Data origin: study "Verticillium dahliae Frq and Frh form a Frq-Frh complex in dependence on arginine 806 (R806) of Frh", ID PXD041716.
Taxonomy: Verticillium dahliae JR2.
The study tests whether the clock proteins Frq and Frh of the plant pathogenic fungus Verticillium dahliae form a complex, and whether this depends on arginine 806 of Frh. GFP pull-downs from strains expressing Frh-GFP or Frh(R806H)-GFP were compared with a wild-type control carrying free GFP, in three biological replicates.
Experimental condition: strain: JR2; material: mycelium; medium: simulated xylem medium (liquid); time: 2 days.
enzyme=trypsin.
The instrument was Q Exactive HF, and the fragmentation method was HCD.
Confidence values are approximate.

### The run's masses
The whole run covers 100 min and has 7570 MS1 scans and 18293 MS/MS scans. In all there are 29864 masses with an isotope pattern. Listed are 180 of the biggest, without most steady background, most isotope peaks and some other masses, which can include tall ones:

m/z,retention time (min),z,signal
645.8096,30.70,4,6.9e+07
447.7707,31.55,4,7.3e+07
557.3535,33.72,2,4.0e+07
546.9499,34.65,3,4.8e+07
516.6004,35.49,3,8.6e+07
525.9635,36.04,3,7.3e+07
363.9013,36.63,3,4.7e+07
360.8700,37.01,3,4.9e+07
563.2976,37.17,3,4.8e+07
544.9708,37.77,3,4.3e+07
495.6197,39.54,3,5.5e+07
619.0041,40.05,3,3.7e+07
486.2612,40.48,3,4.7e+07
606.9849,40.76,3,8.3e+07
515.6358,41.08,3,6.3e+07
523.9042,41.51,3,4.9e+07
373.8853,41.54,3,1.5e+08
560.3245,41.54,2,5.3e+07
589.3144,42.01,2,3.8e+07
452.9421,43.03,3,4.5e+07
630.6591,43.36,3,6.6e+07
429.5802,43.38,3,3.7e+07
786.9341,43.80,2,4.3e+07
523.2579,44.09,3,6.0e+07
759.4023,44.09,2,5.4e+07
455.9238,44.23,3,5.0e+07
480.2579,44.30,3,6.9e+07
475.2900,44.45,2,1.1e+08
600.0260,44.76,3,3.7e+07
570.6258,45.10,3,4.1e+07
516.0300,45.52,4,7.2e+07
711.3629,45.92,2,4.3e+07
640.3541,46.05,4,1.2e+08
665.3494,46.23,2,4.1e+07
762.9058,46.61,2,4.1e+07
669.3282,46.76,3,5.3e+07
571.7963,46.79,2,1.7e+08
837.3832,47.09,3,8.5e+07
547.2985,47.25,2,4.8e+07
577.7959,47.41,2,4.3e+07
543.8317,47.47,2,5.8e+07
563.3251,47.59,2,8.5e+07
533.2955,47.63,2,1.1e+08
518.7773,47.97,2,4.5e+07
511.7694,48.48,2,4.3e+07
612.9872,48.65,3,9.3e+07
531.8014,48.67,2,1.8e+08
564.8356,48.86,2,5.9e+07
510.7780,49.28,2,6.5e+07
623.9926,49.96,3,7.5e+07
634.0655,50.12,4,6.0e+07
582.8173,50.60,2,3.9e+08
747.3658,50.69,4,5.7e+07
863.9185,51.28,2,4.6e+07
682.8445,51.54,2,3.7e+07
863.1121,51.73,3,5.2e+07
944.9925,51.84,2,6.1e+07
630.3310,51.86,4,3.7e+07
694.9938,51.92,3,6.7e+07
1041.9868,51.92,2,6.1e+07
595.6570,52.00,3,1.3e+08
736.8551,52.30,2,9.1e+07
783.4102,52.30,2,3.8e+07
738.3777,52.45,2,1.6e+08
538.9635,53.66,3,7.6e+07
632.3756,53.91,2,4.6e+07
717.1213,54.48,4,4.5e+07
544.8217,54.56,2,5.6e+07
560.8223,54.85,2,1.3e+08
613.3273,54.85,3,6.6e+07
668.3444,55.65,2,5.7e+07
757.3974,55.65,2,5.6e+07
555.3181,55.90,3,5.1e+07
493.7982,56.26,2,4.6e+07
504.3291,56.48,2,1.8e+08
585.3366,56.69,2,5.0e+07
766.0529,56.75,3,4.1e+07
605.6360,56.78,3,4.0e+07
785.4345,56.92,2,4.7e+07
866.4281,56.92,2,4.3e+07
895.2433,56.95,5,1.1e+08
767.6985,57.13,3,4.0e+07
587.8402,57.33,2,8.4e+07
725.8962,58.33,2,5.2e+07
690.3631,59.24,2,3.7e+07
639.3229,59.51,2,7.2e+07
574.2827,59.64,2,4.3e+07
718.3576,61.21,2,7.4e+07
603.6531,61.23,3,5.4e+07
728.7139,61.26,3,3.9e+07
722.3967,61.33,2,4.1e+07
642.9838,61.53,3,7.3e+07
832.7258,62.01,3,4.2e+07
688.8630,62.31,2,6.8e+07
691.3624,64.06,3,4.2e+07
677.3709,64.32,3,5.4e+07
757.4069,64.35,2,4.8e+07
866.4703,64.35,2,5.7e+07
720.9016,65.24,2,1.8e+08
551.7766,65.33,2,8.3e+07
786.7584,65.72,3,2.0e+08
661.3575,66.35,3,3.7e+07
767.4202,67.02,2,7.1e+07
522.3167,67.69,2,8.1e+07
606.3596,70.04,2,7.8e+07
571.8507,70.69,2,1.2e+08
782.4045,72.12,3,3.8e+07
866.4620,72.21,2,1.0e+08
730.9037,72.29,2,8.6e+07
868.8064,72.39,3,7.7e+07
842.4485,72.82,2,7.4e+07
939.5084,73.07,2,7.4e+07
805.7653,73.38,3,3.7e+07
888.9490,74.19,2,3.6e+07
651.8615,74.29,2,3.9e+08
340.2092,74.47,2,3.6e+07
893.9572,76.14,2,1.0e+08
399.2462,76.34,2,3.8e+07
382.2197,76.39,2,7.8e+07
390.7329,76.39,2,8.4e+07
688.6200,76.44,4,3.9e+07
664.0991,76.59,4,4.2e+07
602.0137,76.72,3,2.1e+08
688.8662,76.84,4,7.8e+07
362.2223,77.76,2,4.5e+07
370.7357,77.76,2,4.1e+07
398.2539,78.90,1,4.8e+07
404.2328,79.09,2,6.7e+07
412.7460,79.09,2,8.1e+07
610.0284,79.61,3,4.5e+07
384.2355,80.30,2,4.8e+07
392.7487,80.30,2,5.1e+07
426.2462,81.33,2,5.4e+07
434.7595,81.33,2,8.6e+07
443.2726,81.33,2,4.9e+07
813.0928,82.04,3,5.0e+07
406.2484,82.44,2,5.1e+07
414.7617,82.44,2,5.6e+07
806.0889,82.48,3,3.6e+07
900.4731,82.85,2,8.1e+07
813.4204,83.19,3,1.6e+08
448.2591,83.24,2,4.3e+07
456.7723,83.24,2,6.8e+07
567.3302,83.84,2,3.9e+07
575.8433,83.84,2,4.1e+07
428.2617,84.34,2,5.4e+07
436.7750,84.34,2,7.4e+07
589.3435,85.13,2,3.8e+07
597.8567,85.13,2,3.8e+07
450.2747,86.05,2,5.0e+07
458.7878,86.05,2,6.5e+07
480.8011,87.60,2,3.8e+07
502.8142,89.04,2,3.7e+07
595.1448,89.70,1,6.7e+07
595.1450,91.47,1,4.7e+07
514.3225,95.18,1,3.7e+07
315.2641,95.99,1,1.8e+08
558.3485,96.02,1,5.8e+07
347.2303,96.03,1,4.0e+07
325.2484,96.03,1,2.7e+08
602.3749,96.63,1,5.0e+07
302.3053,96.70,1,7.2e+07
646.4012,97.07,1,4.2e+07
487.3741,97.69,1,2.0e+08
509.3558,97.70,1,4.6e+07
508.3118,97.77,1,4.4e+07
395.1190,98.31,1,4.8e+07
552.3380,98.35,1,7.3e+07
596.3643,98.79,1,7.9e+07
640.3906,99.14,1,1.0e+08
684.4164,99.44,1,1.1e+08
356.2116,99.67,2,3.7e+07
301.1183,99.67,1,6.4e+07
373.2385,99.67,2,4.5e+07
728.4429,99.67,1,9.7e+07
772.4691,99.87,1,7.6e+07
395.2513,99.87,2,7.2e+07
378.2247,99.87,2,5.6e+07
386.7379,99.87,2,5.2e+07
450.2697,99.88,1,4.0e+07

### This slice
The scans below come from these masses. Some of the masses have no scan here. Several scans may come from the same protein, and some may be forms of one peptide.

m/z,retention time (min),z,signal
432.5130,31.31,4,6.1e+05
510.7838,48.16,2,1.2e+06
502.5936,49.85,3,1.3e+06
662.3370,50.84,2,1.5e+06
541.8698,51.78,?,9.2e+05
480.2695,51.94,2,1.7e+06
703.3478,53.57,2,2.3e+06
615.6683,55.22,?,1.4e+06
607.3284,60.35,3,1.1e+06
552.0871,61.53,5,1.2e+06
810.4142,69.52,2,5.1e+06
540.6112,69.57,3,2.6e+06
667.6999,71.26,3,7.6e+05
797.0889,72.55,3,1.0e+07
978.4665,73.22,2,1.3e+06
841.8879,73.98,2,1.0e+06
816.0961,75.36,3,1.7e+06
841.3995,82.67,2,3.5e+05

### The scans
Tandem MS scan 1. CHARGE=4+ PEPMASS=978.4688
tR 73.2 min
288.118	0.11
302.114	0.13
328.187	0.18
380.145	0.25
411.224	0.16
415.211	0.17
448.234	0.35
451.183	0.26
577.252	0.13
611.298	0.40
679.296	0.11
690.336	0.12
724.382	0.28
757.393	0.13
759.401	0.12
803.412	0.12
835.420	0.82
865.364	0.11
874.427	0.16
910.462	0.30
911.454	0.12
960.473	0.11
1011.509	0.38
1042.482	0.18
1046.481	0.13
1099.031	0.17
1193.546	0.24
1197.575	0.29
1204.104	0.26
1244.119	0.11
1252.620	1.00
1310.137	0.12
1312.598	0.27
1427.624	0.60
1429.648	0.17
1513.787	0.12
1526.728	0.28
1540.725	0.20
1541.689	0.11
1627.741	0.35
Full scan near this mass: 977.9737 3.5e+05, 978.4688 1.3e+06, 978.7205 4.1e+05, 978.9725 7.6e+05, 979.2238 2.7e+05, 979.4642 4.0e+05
Best hit: YTDAIDWLNAQDPPILNEEGKPHVFGDDIAEAAER at M+1
Certainty: weak, 60%
Other contenders: YTDAIDWLN(deam)AQDPPILNEEGKPHVFGDDIAEAAER - very weak, 25%; YTDAIDWLNAQ(deam)DPPILNEEGKPHVFGDDIAEAAER - very weak, 5%
The extra dalton could be deamidation or an isotope peak.
Fragment matches (first sequence):
y7 759.401
y8 874.427
y10 1046.481
y11 1193.546
y14 1526.728
y19^2 1042.482
y20^2 1099.031
y22^2 1204.104
y23^2 1252.620
y23^3 835.420
y24^2 1310.137
b3 380.145
b4 451.183
b6 679.296
b7 865.364
y23-17^2 1244.119
int TDA 288.118
int DW 302.114

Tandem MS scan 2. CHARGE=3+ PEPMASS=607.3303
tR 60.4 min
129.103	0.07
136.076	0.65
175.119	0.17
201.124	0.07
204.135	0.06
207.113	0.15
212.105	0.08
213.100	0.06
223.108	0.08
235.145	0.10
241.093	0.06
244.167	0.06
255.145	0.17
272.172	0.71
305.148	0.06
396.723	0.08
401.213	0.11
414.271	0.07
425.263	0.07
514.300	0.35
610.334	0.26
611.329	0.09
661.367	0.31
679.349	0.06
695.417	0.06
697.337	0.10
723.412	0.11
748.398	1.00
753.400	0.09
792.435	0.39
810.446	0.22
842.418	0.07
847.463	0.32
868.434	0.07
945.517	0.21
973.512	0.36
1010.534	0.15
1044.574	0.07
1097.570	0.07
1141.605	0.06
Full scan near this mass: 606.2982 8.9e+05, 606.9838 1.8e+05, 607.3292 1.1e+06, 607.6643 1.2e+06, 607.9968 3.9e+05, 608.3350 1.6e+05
Best hit: ERLPNLSYVSFIEPR
Certainty: very strong, 99%
Fragment matches:
y1 175.119
y2 272.172
y3 401.213
y4 514.300
y5 661.367
y6 748.398
y7 847.463
y8 1010.534
y9 1097.570
b5 610.334
b6 723.412
b7 810.446
b8 973.512
y2-17 255.145
b7-18 792.435
b7-18^2 396.723
b10-18 1141.605
a6 695.417
a8 945.517
int LS 201.124
int PN 212.105
Y immonium 136.076

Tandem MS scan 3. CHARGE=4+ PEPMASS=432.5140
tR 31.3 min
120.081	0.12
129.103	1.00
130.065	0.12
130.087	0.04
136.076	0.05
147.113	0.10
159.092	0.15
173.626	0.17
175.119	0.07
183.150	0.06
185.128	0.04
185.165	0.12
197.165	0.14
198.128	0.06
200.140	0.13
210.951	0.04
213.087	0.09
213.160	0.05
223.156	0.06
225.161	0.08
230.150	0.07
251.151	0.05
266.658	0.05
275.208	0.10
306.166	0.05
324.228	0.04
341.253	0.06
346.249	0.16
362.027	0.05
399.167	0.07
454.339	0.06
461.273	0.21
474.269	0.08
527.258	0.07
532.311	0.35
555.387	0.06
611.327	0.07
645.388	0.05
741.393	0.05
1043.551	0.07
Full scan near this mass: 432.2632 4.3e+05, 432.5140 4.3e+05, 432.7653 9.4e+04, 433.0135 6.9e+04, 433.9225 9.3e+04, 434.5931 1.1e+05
Best hit: KIVLTKPDWLADAKK at M+1
Certainty: very strong, 99%
Fragment matches:
y1 147.113
y2 275.208
y3 346.249
y3^2 173.626
y4 461.273
y5 532.311
y5^2 266.658
y6 645.388
y9 1043.551
b3 341.253
b4 454.339
b5 555.387
y1-18 129.103
y1-17 130.087
b2-17 225.161
b3-17 324.228
int PDW 399.167
W immonium 159.092

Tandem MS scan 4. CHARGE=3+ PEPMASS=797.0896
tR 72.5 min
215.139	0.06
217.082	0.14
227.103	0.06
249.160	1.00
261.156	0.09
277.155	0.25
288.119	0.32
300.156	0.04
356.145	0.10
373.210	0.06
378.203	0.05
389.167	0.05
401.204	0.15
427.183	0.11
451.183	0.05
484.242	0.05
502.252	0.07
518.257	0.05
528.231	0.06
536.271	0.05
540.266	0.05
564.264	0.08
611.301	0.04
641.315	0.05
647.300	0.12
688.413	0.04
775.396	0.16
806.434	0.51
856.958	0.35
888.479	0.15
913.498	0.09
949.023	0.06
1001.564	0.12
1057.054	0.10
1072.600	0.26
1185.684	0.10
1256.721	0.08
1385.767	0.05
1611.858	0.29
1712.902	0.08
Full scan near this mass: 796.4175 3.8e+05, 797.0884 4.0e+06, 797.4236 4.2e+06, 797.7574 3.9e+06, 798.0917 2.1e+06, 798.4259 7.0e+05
Best hit: YITDAITPEEAIALLKEQEGGK
Certainty: very strong, 99%
Fragment matches:
y3 261.156
y5 518.257
y6 647.300
y7 775.396
y8 888.479
y9 1001.564
y10 1072.600
y11 1185.684
y12 1256.721
y13 1385.767
y15 1611.858
y15^2 806.434
y16 1712.902
y16^2 856.958
y17^2 913.498
y18^2 949.023
y20^2 1057.054
b2 277.155
b3 378.203
b5 564.264
a2 249.160
a5 536.271
int IT 215.139
int TD 217.082
int PE 227.103
int TDA 288.119
int DAI 300.156
int PEE 356.145
int ITDA 401.204
int PEEA 427.183
int PEEAI 540.266
int PEEAIA 611.301

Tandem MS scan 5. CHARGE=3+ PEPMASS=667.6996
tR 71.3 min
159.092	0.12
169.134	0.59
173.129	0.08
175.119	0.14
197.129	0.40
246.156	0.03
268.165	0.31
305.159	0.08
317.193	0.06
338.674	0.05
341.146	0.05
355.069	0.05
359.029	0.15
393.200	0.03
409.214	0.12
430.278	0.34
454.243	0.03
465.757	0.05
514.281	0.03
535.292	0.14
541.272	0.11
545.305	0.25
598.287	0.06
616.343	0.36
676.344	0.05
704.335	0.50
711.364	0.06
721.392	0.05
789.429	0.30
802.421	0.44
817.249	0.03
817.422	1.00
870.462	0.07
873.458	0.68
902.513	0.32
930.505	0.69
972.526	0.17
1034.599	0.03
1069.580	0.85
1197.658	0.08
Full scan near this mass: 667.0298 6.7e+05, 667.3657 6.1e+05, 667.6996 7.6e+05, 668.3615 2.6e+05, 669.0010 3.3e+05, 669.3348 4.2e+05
Best hit: SRPEAYLIPVAWADLAAR at M+2
Certainty: very strong, 99%
Fragment matches:
y1 175.119
y2 246.156
y3 317.193
y4 430.278
y5 545.305
y6 616.343
y7 802.421
y8 873.458
y9 972.526
y10 1069.580
y10^2 535.292
b5 541.272
b6 704.335
b7 817.422
b7^2 409.214
b8 930.505
b8^2 465.757
b9^2 514.281
b11 1197.658
y7-17^2 393.200
y13-17^2 721.392
a6 676.344
a7 789.429
a8 902.513
int PV-28 169.134
int PV 197.129
int PVA 268.165
int RPEA 454.243
W immonium 159.092

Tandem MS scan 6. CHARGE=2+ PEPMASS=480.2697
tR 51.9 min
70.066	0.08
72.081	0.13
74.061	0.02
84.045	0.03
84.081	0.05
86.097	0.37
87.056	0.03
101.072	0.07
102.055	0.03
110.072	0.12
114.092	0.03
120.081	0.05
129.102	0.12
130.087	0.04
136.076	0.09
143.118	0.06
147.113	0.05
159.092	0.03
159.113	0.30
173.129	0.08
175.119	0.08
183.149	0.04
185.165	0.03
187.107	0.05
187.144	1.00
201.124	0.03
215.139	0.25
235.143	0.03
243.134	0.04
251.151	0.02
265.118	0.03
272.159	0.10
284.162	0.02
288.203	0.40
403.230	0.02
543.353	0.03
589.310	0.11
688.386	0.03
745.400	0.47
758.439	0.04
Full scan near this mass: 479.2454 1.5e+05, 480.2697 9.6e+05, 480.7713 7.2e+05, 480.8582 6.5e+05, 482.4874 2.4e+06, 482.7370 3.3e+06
Best hit: TLGVWDLR
Certainty: very strong, 99%
Fragment matches:
y1 175.119
y2 288.203
y3 403.230
y4 589.310
y6 745.400
b2 215.139
b3 272.159
a1 74.061
a2 187.144
V immonium 72.081
L/I immonium 86.097
W immonium 159.092

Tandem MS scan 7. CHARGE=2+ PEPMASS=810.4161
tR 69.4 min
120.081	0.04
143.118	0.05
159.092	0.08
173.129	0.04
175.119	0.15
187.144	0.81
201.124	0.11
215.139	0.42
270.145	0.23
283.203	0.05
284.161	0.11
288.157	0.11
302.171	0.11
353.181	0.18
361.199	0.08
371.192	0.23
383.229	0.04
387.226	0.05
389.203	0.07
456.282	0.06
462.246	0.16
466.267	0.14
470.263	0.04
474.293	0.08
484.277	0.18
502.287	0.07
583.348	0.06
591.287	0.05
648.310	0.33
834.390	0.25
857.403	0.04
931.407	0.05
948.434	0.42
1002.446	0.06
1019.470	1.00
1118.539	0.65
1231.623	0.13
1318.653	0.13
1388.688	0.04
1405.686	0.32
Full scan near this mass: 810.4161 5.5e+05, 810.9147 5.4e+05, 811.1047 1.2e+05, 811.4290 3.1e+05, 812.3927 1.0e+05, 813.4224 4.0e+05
Best hit: TLSSLVANWGETWR
Certainty: very strong, 99%
Fragment matches:
y1 175.119
y2 361.199
y3 462.246
y4 591.287
y5 648.310
y6 834.390
y7 948.434
y8 1019.470
y9 1118.539
y10 1231.623
y11 1318.653
y12 1405.686
b2 215.139
b3 302.171
b4 389.203
b5 502.287
y7-17 931.407
y8-17 1002.446
b3-18 284.161
b4-18 371.192
b5-18 484.277
b6-18 583.348
a2 187.144
a5 474.293
int LS-28 173.129
int LS 201.124
int LSS-18 270.145
int LSS 288.157
int SSLV 387.226
W immonium 159.092

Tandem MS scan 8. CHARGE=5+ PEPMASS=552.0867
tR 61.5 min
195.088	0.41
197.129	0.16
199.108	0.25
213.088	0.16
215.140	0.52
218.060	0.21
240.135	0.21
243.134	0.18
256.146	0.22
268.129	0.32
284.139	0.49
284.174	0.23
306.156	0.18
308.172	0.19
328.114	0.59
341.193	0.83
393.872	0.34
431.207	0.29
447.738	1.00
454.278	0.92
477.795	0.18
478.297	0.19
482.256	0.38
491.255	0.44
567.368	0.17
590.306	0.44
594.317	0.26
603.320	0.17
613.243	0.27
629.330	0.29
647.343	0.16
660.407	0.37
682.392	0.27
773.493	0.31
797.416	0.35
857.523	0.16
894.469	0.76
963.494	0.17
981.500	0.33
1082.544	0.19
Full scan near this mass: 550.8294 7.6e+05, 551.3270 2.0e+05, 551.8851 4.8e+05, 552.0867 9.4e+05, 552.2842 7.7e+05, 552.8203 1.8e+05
Best hit: ELKEFKPWFIEEPTSPDDILGHK at M+1
Certainty: very strong, 99%
Fragment matches:
y2 284.174
y3 341.193
y4 454.278
y5 567.368
y6 682.392
y7 797.416
y8 894.469
y8^2 447.738
y9 981.500
y9^2 491.255
y10 1082.544
y11^2 590.306
y11^3 393.872
b2 243.134
b5 647.343
b9^2 603.320
y9-18 963.494
b4-18 482.256
b5-18 629.330
b9-18^2 594.317
a2 215.140
int GH 195.088
int PT 199.108
int PD 213.088
int PW-28 256.146
int PW 284.139
int LGH 308.172
int PDD 328.114
int PWF 431.207
int PTSPDD 613.243

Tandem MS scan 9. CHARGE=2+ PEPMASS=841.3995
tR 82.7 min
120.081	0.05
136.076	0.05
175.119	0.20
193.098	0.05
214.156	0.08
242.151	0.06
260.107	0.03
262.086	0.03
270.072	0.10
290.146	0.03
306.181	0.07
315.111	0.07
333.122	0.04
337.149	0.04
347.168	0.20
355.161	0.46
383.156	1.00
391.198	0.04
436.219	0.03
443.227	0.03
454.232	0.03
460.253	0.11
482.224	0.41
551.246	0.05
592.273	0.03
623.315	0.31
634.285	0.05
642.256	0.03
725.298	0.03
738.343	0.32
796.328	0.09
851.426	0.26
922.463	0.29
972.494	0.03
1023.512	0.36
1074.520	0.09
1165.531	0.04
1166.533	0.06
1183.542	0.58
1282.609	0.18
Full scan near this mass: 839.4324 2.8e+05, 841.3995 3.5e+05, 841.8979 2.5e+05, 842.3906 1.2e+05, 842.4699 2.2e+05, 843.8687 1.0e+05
Best hit: GNDIVC(cam)TAIDYLGDR
Certainty: very strong, 99%
Fragment matches:
y1 175.119
y2 290.146
y3 347.168
y4 460.253
y5 623.315
y6 738.343
y7 851.426
y8 922.463
y9 1023.512
y10 1183.542
y10^2 592.273
y11 1282.609
y4-17 443.227
y10-18 1165.531
b3-17 270.072
b4-17 383.156
b5-17 482.224
b6-17 642.256
int VC(cam) 260.107
int C(cam)T 262.086
int C(cam)TA-18 315.111
int C(cam)TA 333.122
Y immonium 136.076

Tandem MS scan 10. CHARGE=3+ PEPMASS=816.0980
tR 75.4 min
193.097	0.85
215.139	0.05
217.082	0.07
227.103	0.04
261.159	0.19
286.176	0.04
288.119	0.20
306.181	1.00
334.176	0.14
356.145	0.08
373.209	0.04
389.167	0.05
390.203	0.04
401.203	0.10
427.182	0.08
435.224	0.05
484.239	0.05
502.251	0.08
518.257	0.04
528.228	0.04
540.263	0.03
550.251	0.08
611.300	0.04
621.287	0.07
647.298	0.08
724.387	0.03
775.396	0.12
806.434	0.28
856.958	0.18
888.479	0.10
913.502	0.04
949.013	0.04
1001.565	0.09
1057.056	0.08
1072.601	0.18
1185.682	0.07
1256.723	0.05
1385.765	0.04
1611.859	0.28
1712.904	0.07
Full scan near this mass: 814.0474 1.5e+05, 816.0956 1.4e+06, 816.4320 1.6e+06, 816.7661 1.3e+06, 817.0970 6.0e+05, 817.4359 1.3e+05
Against scan 4, this peptide measures about 57.03 Da heavier. Shared peaks include scan 4's y13, y15, y15^2, y16, y16^2, y17^2, y18^2 and y20^2. Moved by the same mass: that scan's b2 to 334.176, b3 to 435.224, b5 to 621.287.
Best hit: (cam)-YITDAITPEEAIALLKEQEGGK
Certainty: moderate, 70%
Fragment matches:
y3 261.159
y4 390.203
y5 518.257
y6 647.298
y7 775.396
y8 888.479
y9 1001.565
y10 1072.601
y11 1185.682
y12 1256.723
y13 1385.765
y15 1611.859
y15^2 806.434
y16 1712.904
y16^2 856.958
y17^2 913.502
y18^2 949.013
y20^2 1057.056
b2 334.176
b3 435.224
b4 550.251
b5 621.287
a1 193.097
a2 306.181
int IT 215.139
int TD 217.082
int PE 227.103
int AIT 286.176
int TDA 288.119
int PEE 356.145
int ITDA 401.203
int PEEA 427.182
int PEEAI 540.263
int PEEAIA 611.300

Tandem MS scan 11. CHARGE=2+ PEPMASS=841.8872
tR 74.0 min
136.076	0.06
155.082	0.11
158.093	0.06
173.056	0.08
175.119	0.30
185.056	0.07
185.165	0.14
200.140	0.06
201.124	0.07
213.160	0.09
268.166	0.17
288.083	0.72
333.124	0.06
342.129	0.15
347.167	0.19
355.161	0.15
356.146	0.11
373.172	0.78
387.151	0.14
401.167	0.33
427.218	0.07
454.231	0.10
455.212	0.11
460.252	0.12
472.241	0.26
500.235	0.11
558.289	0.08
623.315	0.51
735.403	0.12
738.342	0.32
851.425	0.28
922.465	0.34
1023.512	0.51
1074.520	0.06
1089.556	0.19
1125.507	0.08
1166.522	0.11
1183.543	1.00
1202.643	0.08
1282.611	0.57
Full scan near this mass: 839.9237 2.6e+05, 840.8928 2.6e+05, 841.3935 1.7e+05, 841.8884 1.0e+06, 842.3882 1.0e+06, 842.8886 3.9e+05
Against scan 9, this peptide measures about 0.98 Da heavier. Recurring here: that scan's y4, y5, y6, y7, y8, y9, y10 and y11.
Best hit: GN(deam)DIVC(cam)TAIDYLGDR
Certainty: very strong, 98%
Fragment matches:
y1 175.119
y3 347.167
y4 460.252
y5 623.315
y6 738.342
y7 851.425
y8 922.465
y9 1023.512
y10 1183.543
y11 1282.611
b2 173.056
b3 288.083
b4 401.167
b5 500.235
y1-17 158.093
y10-17 1166.522
a4 373.172
a5 472.241
int IV-28 185.165
int IV 213.160
int C(cam)TA 333.124
Y immonium 136.076

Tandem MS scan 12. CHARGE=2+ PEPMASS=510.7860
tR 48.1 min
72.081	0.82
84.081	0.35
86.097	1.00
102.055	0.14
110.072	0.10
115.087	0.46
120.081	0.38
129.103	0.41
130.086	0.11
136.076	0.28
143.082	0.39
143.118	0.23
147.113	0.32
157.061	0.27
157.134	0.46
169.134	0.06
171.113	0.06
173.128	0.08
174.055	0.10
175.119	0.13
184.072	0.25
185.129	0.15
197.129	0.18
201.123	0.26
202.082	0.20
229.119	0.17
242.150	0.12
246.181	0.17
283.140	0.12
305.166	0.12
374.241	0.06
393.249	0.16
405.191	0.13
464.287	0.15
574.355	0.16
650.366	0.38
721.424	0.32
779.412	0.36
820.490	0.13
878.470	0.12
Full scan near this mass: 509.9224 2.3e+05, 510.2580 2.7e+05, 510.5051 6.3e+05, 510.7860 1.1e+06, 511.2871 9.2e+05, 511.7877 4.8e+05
Best hit: AAVEWAFVK
Certainty: strong, 90%
Fragment matches:
y1 147.113
y2 246.181
y3 393.249
y4 464.287
y5 650.366
y6 779.412
y7 878.470
b2 143.082
b3 242.150
y1-18 129.103
y1-17 130.086
a2 115.087
int AV-28 143.118
int AV 171.113
int VE-28 201.123
int VE 229.119
int WAF 405.191
V immonium 72.081
K-17 immonium 84.081
E immonium 102.055
F immonium 120.081

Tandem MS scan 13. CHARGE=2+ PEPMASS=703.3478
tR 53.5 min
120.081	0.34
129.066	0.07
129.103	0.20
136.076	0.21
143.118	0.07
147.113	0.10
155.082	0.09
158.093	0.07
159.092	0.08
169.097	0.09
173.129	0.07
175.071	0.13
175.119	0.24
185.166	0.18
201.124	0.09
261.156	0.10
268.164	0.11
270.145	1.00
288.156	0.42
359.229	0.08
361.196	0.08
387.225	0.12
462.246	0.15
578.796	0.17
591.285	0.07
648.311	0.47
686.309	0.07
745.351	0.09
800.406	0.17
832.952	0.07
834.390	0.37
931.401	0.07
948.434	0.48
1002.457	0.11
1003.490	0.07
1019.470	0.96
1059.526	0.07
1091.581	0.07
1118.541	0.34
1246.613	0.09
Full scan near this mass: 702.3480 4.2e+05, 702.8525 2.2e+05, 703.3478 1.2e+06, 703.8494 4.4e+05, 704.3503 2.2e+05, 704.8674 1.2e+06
Compared with scan 7, the neutral mass is about 214.14 Da lighter. The peaks in common include that scan's y2, y3, y4, y5, y6, y7, y8 and y9. Moved by the same mass: scan 7's b4 to 175.071 (b2 here), b5 to 288.156 (b3 here).
Best hit: SSLVANWGETWR
Certainty: very strong, 99%
Fragment matches:
y1 175.119
y2 361.196
y3 462.246
y4 591.285
y5 648.311
y6 834.390
y7 948.434
y8 1019.470
y9 1118.541
b2 175.071
b3 288.156
b4 387.225
y1-17 158.093
y7-17 931.401
b3-18 270.145
a4 359.229
int SL-28 173.129
int SL 201.124
W immonium 159.092

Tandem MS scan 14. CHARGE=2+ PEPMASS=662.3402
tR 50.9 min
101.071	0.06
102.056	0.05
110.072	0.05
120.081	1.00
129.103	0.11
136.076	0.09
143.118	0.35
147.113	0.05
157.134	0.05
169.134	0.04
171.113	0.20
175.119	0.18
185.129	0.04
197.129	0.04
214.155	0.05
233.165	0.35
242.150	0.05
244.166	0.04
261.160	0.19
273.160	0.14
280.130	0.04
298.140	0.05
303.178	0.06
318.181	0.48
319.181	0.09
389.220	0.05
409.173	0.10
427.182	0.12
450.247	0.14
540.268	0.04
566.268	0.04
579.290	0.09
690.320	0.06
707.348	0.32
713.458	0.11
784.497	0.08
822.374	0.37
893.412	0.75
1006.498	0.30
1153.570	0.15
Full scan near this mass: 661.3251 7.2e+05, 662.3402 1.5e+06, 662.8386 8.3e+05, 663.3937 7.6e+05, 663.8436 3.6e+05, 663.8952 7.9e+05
Best hit: GIFLADQEFQR
Certainty: very strong, 99%
Fragment matches:
y1 175.119
y2 303.178
y3 450.247
y4 579.290
y5 707.348
y6 822.374
y7 893.412
y8 1006.498
y9 1153.570
b2 171.113
b3 318.181
y5-17 690.320
a2 143.118
int LA-28 157.134
int LA 185.129
int IF-28 233.165
int IF 261.160
Q immonium 101.071
E immonium 102.056
F immonium 120.081

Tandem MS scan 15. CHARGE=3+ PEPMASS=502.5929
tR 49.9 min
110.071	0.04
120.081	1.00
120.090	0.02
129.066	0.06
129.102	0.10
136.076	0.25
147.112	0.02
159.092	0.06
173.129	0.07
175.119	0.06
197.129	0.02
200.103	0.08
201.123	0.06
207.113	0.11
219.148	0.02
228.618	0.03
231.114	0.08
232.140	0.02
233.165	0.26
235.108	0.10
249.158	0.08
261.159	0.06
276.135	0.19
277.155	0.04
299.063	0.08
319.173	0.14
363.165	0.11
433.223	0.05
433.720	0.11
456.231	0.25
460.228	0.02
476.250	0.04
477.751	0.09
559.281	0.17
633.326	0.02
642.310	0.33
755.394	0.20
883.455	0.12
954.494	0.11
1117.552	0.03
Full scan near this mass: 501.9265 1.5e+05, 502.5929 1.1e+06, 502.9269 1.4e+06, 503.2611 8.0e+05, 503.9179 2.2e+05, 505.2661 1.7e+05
Best hit: GAFIYAQLWHSGR
Certainty: very strong, 99%
Fragment matches:
y1 175.119
y2 232.140
y3 319.173
y4 456.231
y4^2 228.618
y5 642.310
y6 755.394
y7 883.455
y8 954.494
y8^2 477.751
y9 1117.552
y9^2 559.281
b2 129.066
b3 276.135
y7-18^2 433.223
y7-17^2 433.720
int AQ 200.103
int YA-28 207.113
int FI-28 233.165
int YA 235.108
int IY-28 249.158
int FI 261.159
int IY 277.155
int YAQ 363.165
int IYAQ 476.250
H immonium 110.071
F immonium 120.081
Y immonium 136.076
W immonium 159.092

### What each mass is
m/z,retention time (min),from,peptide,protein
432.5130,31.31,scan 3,KIVLTKPDWLADAKK at M+1,asparagine--tRNA ligase (A0A444S0I9)
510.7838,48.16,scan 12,AAVEWAFVK,asparagine--tRNA ligase (A0A444S0I9)
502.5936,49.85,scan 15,GAFIYAQLWHSGR,NADH:flavin oxidoreductase/NADH oxidase N-terminal domain-containing protein (A0AA45AHJ8)
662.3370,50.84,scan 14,GIFLADQEFQR,Carboxypeptidase M14B (A0A2J8DTZ0)
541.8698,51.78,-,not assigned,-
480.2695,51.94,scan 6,TLGVWDLR,Histone-binding protein RBBP4-like N-terminal domain-containing protein (A0AA45APW8)
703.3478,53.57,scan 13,SSLVANWGETWR,Mandelate racemase/muconate lactonizing enzyme C-terminal domain-containing protein (A0A2J8F7A9)
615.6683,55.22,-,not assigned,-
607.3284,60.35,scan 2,ERLPNLSYVSFIEPR,NADH:flavin oxidoreductase/NADH oxidase N-terminal domain-containing protein (A0AA45AHJ8)
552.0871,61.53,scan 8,ELKEFKPWFIEEPTSPDDILGHK at M+1,Mandelate racemase/muconate lactonizing enzyme C-terminal domain-containing protein (A0A2J8F7A9)
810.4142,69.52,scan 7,TLSSLVANWGETWR,Mandelate racemase/muconate lactonizing enzyme C-terminal domain-containing protein (A0A2J8F7A9)
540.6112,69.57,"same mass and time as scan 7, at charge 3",TLSSLVANWGETWR,Mandelate racemase/muconate lactonizing enzyme C-terminal domain-containing protein (A0A2J8F7A9)
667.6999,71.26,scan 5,SRPEAYLIPVAWADLAAR at M+2,Carboxypeptidase M14B (A0A2J8DTZ0)
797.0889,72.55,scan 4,YITDAITPEEAIALLKEQEGGK,Mandelate racemase/muconate lactonizing enzyme C-terminal domain-containing protein (A0A2J8F7A9)
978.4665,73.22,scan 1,YTDAIDWLNAQDPPILNEEGKPHVFGDDIAEAAER at M+1 (uncertain),asparagine--tRNA ligase (A0A444S0I9)
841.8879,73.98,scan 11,GN(deam)DIVC(cam)TAIDYLGDR,Mandelate racemase/muconate lactonizing enzyme C-terminal domain-containing protein (A0A2J8F7A9)
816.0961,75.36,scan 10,(cam)-YITDAITPEEAIALLKEQEGGK (uncertain),"Mandelate racemase/muconate lactonizing enzyme C-terminal domain-containing protein (A0A2J8F7A9), if the peptide is right"
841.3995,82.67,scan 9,GNDIVC(cam)TAIDYLGDR,Mandelate racemase/muconate lactonizing enzyme C-terminal domain-containing protein (A0A2J8F7A9)

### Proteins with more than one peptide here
- Scans 1, 3 and 12: 3 peptides of asparagine--tRNA ligase (VDGE_06363, A0A444S0I9). These scans cover residues 127-141, 287-295 and 431-465 of its 588 residues.
- Scans 2 and 15: 2 peptides of NADH:flavin oxidoreductase/NADH oxidase N-terminal domain-containing protein (BJF96_g9426, A0AA45AHJ8). These scans cover residues 116-128 and 285-299 of its 407 residues.
- Scans 4, 7, 8, 9, 11 and 13: 5 peptides of Mandelate racemase/muconate lactonizing enzyme C-terminal domain-containing protein (BJF96_g3014, A0A2J8F7A9). These scans cover residues 60-74, 79-92, 153-174 and 268-290 of its 451 residues. Scan 10 may belong here too.
- Scans 5 and 14: 2 peptides of Carboxypeptidase M14B (BJF96_g9655, A0A2J8DTZ0). These scans cover residues 322-332 and 416-433 of its 536 residues.